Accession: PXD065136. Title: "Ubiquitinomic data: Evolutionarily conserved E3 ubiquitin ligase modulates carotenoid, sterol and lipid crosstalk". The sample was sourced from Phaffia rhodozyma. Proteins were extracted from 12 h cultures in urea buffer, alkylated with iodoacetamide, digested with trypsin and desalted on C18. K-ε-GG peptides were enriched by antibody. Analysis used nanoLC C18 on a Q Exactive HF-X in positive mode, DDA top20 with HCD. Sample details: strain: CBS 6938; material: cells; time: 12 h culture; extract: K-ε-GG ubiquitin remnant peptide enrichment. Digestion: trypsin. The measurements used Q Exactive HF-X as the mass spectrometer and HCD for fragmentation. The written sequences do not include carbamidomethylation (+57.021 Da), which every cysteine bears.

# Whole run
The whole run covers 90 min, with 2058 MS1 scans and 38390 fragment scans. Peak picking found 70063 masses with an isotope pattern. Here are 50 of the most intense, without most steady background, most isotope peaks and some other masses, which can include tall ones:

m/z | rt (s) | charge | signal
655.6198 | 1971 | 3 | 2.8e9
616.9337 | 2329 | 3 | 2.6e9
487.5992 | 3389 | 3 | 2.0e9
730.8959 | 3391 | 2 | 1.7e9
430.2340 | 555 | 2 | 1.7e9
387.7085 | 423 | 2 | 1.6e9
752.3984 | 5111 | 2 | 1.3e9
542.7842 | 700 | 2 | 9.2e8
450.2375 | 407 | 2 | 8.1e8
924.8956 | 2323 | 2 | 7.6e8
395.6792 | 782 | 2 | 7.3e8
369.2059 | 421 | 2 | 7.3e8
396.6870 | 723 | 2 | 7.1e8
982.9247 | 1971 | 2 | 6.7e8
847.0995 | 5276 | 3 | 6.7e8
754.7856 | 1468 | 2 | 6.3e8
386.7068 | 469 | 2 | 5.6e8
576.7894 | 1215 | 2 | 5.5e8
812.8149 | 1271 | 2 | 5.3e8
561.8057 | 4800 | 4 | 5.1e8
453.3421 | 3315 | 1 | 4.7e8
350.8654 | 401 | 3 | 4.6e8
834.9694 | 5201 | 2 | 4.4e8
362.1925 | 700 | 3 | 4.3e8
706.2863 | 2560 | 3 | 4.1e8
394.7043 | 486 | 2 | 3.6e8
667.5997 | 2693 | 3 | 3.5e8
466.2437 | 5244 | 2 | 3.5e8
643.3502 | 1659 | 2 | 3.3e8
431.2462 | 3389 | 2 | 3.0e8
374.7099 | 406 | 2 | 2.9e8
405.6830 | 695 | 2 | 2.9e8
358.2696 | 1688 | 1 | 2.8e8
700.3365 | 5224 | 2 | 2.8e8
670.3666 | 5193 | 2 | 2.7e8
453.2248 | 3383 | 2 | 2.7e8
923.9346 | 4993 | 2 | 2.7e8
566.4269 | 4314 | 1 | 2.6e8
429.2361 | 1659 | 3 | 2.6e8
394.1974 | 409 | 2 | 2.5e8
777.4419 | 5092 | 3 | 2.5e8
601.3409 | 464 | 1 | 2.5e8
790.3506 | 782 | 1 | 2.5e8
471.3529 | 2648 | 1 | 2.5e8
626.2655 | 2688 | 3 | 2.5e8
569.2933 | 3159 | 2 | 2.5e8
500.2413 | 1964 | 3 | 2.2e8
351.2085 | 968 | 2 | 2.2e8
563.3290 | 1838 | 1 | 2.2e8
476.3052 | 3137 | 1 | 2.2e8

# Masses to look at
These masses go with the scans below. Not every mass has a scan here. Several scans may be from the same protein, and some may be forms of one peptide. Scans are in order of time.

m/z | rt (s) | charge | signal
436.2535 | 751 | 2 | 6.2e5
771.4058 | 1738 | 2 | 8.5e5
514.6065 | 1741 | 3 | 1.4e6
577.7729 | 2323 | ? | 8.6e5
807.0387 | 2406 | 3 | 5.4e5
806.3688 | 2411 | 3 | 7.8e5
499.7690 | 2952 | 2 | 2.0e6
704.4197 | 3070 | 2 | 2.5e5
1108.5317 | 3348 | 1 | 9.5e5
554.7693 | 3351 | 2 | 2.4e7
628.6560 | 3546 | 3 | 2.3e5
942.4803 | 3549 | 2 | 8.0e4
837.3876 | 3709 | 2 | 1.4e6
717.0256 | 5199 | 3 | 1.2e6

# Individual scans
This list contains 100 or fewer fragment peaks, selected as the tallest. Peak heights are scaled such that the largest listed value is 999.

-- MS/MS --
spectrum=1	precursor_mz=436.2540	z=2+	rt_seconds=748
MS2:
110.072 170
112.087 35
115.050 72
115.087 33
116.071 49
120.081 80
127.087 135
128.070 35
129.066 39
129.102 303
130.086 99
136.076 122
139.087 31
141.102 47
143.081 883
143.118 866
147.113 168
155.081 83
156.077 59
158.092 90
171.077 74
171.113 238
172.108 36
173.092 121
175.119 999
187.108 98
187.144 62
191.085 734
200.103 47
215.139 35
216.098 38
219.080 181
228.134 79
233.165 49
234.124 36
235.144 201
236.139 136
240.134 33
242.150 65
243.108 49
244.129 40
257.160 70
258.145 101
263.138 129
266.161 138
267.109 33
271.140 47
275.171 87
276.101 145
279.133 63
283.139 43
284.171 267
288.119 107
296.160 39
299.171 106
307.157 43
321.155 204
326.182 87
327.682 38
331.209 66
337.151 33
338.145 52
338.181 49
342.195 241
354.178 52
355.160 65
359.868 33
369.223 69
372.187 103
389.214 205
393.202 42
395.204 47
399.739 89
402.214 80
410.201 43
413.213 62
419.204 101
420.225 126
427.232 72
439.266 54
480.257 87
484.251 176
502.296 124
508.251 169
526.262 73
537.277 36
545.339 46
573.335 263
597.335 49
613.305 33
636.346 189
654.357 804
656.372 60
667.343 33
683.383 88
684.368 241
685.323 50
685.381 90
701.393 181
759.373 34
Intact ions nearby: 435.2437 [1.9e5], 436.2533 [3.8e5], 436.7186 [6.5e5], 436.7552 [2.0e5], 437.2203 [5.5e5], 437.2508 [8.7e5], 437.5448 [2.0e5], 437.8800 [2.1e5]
Peak identities: 129.102 [y1-H2O], 130.086 [y1-NH3], 143.118 [a2], 147.113 [y1], 171.113 [b2], 257.160 [y2-H2O], 258.145 [y2-NH3], 275.171 [y2], 299.171 [b3], 372.187 [y3-NH3], 389.214 [y3], 427.232 [internal QALN], 502.296 [y4], 573.335 [y5], 597.335 [b6], 684.368 [y6-NH3], 701.393 [y6]
Best candidate: AVQALNQK
Assignment confidence: secure, 99%
Probably mixed in: SMGLAEHK (2+, m/z 436.72): 219.080 [b2], 276.101 [b3], 284.171 [y2], 413.213 [y3], 484.251 [y4], 654.357 [y6]

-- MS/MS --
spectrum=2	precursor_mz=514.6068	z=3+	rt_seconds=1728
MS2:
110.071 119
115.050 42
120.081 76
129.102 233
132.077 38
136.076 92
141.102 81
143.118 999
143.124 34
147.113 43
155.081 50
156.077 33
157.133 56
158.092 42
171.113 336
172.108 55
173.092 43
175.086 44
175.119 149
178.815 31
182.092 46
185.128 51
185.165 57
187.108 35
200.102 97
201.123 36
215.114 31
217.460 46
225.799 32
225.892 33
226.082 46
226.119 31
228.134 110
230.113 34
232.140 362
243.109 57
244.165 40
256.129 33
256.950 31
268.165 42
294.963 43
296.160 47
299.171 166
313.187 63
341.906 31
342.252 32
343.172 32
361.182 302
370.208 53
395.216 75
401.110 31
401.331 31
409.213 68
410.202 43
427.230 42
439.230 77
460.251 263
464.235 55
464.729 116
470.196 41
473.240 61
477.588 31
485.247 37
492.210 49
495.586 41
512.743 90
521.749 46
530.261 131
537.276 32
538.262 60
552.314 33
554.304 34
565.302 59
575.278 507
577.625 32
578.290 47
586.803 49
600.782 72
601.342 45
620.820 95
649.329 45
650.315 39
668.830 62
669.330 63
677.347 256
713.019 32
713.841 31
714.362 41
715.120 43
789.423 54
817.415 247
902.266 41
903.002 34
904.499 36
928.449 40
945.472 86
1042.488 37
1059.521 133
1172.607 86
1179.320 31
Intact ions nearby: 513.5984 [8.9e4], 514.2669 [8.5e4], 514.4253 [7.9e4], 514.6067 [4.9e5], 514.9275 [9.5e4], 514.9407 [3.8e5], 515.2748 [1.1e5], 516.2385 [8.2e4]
Relative to scan 1, this peptide measures about 670.31 Da heavier. The peaks in common include scan 1's b2 and b3. Shifted by that mass: scan 1's y1 to 817.415 (y6 here), y2 to 945.472 (y7 here), y3 to 1059.521 (y8 here), y4 to 1172.607 (y9 here).
Peak identities: 143.118 [a2], 157.133 [internal AL-CO], 158.092 [y1-NH3], 171.113 [b2], 172.108 [internal QA-CO], 175.119 [y1], 185.128 [internal AL], 200.102 [internal QA], 215.114 [y2-NH3], 228.134 [internal VQ], 232.140 [y2], 243.109 [internal NQ], 299.171 [b3], 313.187 [internal QAL], 343.172 [y3-H2O], 361.182 [y3], 370.208 [b4], 409.213 [y6^2], 427.230 [internal QALN], 460.251 [y4], 464.235 [y7-H2O^2], 464.729 [y7-NH3^2], 473.240 [y7^2], 485.247 [internal NQK[+114.0429]], 521.749 [y8-NH3^2], 530.261 [y8^2], 575.278 [y5], 578.290 [y9-NH3^2], 586.803 [y9^2], 677.347 [y11-H2O^2], 817.415 [y6], 928.449 [y7-NH3], 945.472 [y7], 1042.488 [y8-NH3], 1059.521 [y8], 1172.607 [y9]
Best candidate: AVQALNQK[+114.0429]DVEGR
Assignment confidence: secure, 99%

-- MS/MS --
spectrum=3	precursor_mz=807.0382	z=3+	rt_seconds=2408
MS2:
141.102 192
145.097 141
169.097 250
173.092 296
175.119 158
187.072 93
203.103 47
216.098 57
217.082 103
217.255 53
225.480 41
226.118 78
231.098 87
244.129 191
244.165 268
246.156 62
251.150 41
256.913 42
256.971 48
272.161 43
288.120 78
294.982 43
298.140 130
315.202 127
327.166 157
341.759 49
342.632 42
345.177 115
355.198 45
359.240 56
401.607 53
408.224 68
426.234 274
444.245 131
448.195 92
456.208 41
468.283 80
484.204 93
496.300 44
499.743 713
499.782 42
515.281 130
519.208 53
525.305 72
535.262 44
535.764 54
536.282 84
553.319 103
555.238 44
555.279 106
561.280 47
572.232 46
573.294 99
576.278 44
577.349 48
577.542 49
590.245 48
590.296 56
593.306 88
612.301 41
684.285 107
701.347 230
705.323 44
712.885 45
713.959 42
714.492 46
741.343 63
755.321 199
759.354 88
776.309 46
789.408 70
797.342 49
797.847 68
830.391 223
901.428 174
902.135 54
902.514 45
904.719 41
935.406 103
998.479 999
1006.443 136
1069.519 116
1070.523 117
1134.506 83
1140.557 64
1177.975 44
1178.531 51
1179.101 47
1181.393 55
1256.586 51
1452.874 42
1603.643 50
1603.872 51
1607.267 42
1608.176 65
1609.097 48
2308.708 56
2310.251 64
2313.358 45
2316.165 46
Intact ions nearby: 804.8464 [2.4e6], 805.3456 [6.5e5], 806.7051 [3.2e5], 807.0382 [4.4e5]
Peak identities: 141.102 [internal AP-CO], 145.097 [a2], 169.097 [internal AP], 173.092 [b2], 187.072 [internal EG], 216.098 [internal SQ], 217.082 [internal ES], 226.118 [b3-H2O], 244.129 [b3], 244.165 [y2], 272.161 [internal ATV], 288.120 [internal TDA], 298.140 [internal PAE], 315.202 [y3], 327.166 [b4-H2O], 345.177 [b4], 426.234 [b5-H2O], 444.245 [b5], 484.204 [internal PAEGE], 499.743 [y10^2], 515.281 [y5], 535.262 [y11^2], 535.764 [y11^2 M+1], 555.238 [internal PAEGEA], 555.279 [b6-H2O], 573.294 [b6], 612.301 [b7-H2O], 701.347 [y7], 741.343 [b8-H2O], 759.354 [b8], 830.391 [y8], 901.428 [y9], 998.479 [y10], 1069.519 [y11], 1070.523 [y11 M+1], 1140.557 [y12]
Best candidate: TAATVEGESSQTDAAPAEGEAEAPK with an M+2 precursor
Assignment confidence: secure, 99%

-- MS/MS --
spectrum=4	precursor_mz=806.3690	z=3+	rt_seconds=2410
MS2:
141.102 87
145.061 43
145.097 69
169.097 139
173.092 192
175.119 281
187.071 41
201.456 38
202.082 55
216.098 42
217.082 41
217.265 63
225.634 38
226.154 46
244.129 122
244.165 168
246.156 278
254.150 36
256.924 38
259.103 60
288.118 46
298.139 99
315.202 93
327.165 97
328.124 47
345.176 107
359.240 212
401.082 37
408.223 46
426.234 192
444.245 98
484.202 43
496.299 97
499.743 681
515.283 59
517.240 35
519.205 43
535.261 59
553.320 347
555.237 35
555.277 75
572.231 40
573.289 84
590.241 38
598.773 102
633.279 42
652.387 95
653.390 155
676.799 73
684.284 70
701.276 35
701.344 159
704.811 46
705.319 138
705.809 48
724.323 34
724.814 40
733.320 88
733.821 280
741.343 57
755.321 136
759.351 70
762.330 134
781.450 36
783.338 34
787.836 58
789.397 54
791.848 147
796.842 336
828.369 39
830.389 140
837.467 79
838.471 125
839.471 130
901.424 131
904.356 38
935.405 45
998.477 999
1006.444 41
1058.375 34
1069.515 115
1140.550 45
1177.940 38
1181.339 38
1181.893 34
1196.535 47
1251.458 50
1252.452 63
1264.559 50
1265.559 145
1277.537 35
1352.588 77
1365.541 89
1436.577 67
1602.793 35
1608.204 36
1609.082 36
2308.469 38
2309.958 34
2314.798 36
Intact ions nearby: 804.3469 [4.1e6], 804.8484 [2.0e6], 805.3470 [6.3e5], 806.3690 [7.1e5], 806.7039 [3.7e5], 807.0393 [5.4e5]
Peak identities: 145.097 [a2], 173.092 [b2], 226.154 [y2-H2O], 244.129 [b3], 244.165 [y2], 288.118 [internal TDA], 298.139 [internal PAE], 315.202 [y3], 327.165 [b4-H2O], 345.176 [b4], 426.234 [b5-H2O], 444.245 [b5], 484.202 [internal PAEGE], 499.743 [y10^2], 515.283 [y5], 535.261 [y11^2], 555.237 [internal PAEGEA], 555.277 [b6-H2O], 573.289 [b6], 701.344 [y7], 741.343 [b8-H2O], 759.351 [b8], 828.369 [b9-H2O], 830.389 [y8], 901.424 [y9], 998.477 [y10], 1069.515 [y11], 1140.550 [y12], 1277.537 [b13]
Best candidate: TAATVEGESSQTDAAPAEGEAEAPK
Assignment confidence: secure, 99%

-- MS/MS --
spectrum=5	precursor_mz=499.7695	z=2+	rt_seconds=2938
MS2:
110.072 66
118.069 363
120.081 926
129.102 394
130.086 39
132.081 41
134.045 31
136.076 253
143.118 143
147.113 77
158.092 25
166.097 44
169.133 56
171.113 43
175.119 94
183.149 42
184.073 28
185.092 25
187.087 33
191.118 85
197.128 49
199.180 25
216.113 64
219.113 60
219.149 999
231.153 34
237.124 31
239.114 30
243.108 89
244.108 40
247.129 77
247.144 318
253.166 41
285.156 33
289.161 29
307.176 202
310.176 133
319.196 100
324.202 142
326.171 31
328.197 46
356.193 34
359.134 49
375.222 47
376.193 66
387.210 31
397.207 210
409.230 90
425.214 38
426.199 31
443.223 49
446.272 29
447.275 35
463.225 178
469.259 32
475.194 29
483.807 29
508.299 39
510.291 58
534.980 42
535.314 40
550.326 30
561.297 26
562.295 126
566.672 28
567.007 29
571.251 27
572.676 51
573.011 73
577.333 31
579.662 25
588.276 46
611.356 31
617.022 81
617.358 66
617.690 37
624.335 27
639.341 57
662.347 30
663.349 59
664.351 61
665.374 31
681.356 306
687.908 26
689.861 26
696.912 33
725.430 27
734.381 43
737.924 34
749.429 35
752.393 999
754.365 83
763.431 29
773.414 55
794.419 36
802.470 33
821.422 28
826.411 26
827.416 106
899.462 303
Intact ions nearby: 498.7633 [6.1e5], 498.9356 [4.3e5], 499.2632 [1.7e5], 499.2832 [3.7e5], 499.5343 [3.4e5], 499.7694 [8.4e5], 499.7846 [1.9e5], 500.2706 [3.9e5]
Peak identities: 120.081 [imm. F], 129.102 [y1-H2O], 130.086 [y1-NH3], 136.076 [imm. Y], 147.113 [y1], 191.118 [internal FA-CO], 219.113 [internal FA], 219.149 [a2], 243.108 [internal AGN], 247.144 [b2], 285.156 [internal GNL], 310.176 [y2], 356.193 [internal AGNL], 397.207 [y3], 510.291 [y4], 624.335 [y5], 663.349 [y6-H2O], 681.356 [y6], 734.381 [y7-H2O], 752.393 [y7], 899.462 [y8]
Best candidate: VFAGNLSYK
Assignment confidence: secure, 99%

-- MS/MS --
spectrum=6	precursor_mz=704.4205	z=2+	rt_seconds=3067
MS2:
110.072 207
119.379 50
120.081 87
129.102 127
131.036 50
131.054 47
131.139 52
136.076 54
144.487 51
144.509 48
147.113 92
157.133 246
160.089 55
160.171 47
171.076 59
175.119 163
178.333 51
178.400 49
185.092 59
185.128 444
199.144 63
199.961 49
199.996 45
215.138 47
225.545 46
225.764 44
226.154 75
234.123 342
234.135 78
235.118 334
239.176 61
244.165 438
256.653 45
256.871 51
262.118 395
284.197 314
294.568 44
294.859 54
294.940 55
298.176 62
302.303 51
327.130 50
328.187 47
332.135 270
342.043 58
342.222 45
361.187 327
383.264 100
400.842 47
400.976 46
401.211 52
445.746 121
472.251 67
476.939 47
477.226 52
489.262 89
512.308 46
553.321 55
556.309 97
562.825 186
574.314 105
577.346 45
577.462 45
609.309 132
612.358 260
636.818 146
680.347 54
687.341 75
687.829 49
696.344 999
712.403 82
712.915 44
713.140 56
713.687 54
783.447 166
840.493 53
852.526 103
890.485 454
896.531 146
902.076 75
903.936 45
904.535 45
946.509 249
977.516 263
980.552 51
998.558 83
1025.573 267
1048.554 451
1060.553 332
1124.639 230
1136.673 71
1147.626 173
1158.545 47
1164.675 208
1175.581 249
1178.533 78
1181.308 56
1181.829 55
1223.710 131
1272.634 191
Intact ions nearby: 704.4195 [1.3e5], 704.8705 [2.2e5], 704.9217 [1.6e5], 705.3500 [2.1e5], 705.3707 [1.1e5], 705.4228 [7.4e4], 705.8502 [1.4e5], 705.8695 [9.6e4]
Peak identities: 129.102 [y1-H2O], 147.113 [y1], 157.133 [a2], 185.128 [b2], 226.154 [y2-H2O], 244.165 [y2], 284.197 [b3], 328.187 [internal VVE], 383.264 [b4], 512.308 [b5], 556.309 [y5], 562.825 [y10^2], 612.358 [y11^2], 712.403 [y6], 783.447 [y7], 852.526 [b8], 896.531 [y8], 1025.573 [y9], 1124.639 [y10], 1136.673 [a11], 1164.675 [b11], 1223.710 [y11]
Best candidate: AIVVELARPSQPK
Assignment confidence: secure, 99%
Probably mixed in: NFVASPLAHAPER (2+, m/z 704.87): 175.119 [y1], 262.118 [b2], 361.187 [b3], 401.211 [y3], 472.251 [y4], 609.309 [y5], 680.347 [y6], 890.485 [y8], 977.516 [y9], 1048.554 [y10], 1147.626 [y11]

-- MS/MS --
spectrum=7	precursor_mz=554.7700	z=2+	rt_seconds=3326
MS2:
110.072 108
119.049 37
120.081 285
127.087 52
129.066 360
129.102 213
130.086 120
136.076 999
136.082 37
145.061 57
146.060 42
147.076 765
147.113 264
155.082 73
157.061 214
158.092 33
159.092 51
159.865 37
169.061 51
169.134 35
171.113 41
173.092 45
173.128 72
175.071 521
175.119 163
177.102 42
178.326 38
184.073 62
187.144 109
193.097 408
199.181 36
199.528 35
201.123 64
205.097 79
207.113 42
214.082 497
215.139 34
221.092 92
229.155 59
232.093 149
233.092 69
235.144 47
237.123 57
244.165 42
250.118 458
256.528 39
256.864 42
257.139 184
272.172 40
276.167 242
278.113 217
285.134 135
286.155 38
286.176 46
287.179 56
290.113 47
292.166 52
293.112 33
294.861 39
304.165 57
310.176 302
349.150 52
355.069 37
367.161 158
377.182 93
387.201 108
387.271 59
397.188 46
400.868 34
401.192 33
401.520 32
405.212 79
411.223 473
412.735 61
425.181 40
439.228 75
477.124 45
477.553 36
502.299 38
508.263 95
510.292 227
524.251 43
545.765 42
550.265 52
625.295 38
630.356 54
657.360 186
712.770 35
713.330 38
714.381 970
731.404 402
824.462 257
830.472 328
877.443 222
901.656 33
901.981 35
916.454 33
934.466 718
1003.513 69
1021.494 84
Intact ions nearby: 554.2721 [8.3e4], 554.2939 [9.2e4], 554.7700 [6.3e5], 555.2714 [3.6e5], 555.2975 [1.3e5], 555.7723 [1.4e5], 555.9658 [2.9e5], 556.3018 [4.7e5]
Peak identities: 120.081 [imm. F], 129.102 [y1-H2O], 130.086 [y1-NH3], 136.076 [imm. Y], 145.061 [internal SG], 147.076 [a2], 147.113 [y1], 157.061 [b2-H2O], 173.128 [internal VT-CO], 175.071 [b2], 177.102 [internal GF-CO], 193.097 [internal GY-CO], 201.123 [internal VT], 205.097 [internal GF], 214.082 [b3-H2O], 221.092 [internal GY], 232.093 [b3], 292.166 [y2-H2O], 304.165 [internal GFV], 310.176 [y2], 405.212 [internal GFVT], 411.223 [y3], 425.181 [internal GYGF], 439.228 [y7^2], 510.292 [y4], 545.765 [prec-H2O^2], 657.360 [y5], 714.381 [y6], 877.443 [y7], 916.454 [y8-H2O], 934.466 [y8], 1021.494 [y9]
Best candidate: SSGYGFVTYK
Assignment confidence: secure, 99%
Probably mixed in: NYVTQDVLR (2+, m/z 554.29): 175.119 [y1], 278.113 [b2], 377.182 [b3], 387.271 [y3], 502.299 [y4], 630.356 [y5], 731.404 [y6], 830.472 [y7]

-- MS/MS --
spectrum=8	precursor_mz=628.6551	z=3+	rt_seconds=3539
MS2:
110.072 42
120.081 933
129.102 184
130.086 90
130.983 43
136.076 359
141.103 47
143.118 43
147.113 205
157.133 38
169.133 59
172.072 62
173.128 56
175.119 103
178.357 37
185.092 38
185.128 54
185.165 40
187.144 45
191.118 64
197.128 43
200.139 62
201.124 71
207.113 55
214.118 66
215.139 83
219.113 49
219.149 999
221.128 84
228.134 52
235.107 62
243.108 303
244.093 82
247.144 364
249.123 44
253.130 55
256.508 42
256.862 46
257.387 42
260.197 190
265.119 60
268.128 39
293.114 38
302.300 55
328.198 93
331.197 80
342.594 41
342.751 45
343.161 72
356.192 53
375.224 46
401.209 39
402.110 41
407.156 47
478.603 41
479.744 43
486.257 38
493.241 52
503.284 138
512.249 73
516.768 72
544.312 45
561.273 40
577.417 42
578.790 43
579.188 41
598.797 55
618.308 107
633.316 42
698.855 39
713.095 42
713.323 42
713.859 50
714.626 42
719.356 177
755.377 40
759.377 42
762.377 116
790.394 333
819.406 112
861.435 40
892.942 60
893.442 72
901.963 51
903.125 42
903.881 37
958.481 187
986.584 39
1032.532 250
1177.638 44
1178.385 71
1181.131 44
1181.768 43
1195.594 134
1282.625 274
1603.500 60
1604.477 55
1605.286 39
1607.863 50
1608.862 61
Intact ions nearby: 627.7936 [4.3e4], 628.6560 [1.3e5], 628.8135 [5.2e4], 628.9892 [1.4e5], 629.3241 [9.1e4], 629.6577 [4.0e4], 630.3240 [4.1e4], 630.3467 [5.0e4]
Relative to scan 5, this peptide measures about 885.42 Da heavier. The peaks in common include that scan's b2 and y1. Shifted by that mass: scan 5's y2 to 1195.594 (y9 here), y3 to 1282.625 (y10 here).
Peak identities: 120.081 [imm. F], 129.102 [y1-H2O], 130.086 [y1-NH3], 136.076 [imm. Y], 147.113 [y1], 172.072 [internal GN], 173.128 [internal LS-CO], 191.118 [internal FA-CO], 200.139 [internal NL-CO], 201.124 [internal LS], 219.113 [internal FA], 219.149 [a2], 228.134 [internal NL], 243.108 [internal AGN], 244.093 [internal DQ], 247.144 [b2], 260.197 [y2], 356.192 [internal AGNL], 375.224 [y3], 486.257 [y4-NH3], 493.241 [internal SYK[+114.0429]], 503.284 [y4], 516.768 [y8^2], 618.308 [y5], 719.356 [y6], 755.377 [b13^2], 790.394 [y7], 819.406 [y14^2], 892.942 [y15^2], 893.442 [y15^2 M+1], 1032.532 [y8], 1195.594 [y9], 1282.625 [y10]
Best candidate: VFAGNLSYK[+114.0429]ATDQDLK
Assignment confidence: secure, 99%

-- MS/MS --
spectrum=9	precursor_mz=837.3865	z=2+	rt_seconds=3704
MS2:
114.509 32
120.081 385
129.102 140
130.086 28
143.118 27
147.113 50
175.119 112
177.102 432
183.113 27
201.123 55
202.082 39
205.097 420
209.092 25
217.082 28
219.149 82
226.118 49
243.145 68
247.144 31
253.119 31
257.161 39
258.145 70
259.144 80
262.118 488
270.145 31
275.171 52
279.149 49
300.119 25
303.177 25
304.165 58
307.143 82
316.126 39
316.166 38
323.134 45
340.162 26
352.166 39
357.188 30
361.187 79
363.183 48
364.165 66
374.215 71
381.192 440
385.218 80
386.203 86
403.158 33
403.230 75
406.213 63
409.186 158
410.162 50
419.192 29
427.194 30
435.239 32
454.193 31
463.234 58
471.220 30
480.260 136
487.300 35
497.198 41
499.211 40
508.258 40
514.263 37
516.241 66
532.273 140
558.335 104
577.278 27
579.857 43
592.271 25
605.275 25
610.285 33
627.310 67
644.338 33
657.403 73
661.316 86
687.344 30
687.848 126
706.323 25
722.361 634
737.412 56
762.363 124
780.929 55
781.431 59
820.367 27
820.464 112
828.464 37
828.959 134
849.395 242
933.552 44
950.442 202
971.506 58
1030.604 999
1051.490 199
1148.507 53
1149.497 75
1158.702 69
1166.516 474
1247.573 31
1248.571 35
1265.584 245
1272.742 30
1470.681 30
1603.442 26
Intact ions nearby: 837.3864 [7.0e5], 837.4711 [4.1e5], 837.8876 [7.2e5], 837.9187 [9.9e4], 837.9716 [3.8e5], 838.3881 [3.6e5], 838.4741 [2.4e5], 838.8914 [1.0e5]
Peak identities: 120.081 [imm. F], 129.102 [y1-H2O], 130.086 [y1-NH3], 147.113 [y1], 177.102 [a2], 205.097 [b2], 217.082 [internal DT], 219.149 [internal FV-CO], 247.144 [internal FV], 257.161 [y2-H2O], 258.145 [y2-NH3], 262.118 [b3], 275.171 [y2], 304.165 [internal GFV], 352.166 [internal FGF], 381.192 [a4], 385.218 [y3-H2O], 386.203 [y3-NH3], 403.230 [y3], 409.186 [b4], 419.192 [internal GFVD], 480.260 [a5], 508.258 [b5], 514.263 [y4-H2O], 532.273 [y4], 605.275 [b6-H2O], 661.316 [y5], 706.323 [b7-H2O], 762.363 [y6], 849.395 [y7], 950.442 [y8], 1051.490 [y9], 1148.507 [y10-H2O], 1149.497 [y10-NH3], 1166.516 [y10], 1247.573 [y11-H2O], 1248.571 [y11-H2O M+1], 1265.584 [y11]
Best candidate: GFGFVDTTSTEEQQK
Assignment confidence: secure, 99%

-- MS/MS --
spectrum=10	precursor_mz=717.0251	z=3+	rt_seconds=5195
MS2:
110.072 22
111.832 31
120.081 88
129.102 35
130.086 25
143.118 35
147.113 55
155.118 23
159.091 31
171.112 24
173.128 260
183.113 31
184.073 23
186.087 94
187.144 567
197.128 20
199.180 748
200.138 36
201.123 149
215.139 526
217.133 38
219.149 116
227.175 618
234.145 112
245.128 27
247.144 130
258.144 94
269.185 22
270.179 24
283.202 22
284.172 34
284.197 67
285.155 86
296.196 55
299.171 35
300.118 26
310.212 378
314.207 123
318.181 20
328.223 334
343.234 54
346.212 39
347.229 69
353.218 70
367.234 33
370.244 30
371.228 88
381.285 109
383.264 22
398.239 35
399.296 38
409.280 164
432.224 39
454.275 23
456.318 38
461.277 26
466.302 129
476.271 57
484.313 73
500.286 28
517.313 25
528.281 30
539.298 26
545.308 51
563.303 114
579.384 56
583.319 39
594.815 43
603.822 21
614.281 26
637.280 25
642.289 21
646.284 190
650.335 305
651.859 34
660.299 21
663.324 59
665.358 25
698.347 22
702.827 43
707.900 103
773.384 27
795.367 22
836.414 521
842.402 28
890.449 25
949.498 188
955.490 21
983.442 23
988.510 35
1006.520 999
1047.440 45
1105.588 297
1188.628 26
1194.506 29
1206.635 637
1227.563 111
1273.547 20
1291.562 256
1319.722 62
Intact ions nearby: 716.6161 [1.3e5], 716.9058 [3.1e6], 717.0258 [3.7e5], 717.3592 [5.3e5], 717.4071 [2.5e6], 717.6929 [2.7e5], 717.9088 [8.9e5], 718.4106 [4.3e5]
Peak identities: 110.072 [imm. H], 120.081 [imm. F], 129.102 [y1-H2O], 130.086 [y1-NH3], 147.113 [y1], 187.144 [a2], 197.128 [b2-H2O], 215.139 [b2], 284.172 [y2], 285.155 [internal VAN], 296.196 [b3-H2O], 299.171 [internal ANL], 314.207 [b3], 318.181 [internal FVA], 346.212 [internal VFV], 398.239 [internal VANL], 432.224 [internal FVAN], 454.275 [y4], 461.277 [b4], 583.319 [y5], 614.281 [y11-CH4SO^2], 637.280 [y11-H2O^2], 646.284 [y11^2], 698.347 [y6], 702.827 [y12^2], 795.367 [y14^2], 983.442 [y9-CH4SO], 1047.440 [y9], 1194.506 [y10], 1227.563 [y11-CH4SO], 1273.547 [y11-H2O], 1291.562 [y11]
Best candidate: TLVFVANLPFSM[+15.9949]DDEGLHK
Assignment confidence: secure, 99%
Probably mixed in: ILTVGLWSSELSK (2+, m/z 716.91): 227.175 [b2], 234.145 [y2], 328.223 [b3], 347.229 [y3], 476.271 [y4], 484.313 [b5], 563.303 [y5], 650.335 [y6], 836.414 [y7], 949.498 [y8], 1006.520 [y9], 1105.588 [y10], 1206.635 [y11], 1319.722 [y12]

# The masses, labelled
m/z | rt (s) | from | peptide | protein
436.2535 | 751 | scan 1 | AVQALNQK | FOG: RRM domain (A0A0F7SM49)
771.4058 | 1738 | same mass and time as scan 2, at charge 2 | AVQALNQK[+114.0429]DVEGR | FOG: RRM domain (A0A0F7SM49)
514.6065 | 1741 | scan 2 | AVQALNQK[+114.0429]DVEGR | FOG: RRM domain (A0A0F7SM49)
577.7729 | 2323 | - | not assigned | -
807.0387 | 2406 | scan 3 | TAATVEGESSQTDAAPAEGEAEAPK with an M+2 precursor | FOG: RRM domain (A0A0F7SM49)
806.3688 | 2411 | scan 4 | TAATVEGESSQTDAAPAEGEAEAPK | FOG: RRM domain (A0A0F7SM49)
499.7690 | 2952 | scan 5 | VFAGNLSYK | FOG: RRM domain (A0A0F7SM49)
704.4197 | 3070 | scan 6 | AIVVELARPSQPK | FOG: RRM domain (A0A0F7SM49)
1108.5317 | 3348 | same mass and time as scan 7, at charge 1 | SSGYGFVTYK | FOG: RRM domain (A0A0F7SM49)
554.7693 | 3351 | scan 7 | SSGYGFVTYK | FOG: RRM domain (A0A0F7SM49)
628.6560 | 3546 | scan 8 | VFAGNLSYK[+114.0429]ATDQDLK | FOG: RRM domain (A0A0F7SM49)
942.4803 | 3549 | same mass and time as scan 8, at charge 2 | VFAGNLSYK[+114.0429]ATDQDLK | FOG: RRM domain (A0A0F7SM49)
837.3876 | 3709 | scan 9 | GFGFVDTTSTEEQQK | FOG: RRM domain (A0A0F7SM49)
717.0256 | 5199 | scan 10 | TLVFVANLPFSM[+15.9949]DDEGLHK | FOG: RRM domain (A0A0F7SM49)

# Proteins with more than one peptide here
- Scans 1, 2, 3, 4, 5, 6, 7, 8, 9 and 10: 9 peptides of FOG: RRM domain (A0A0F7SM49, Phaffia rhodozyma). These scans cover residues 37-52, 74-83, 91-116, 172-196, 240-258 and 284-298 of its 341 residues.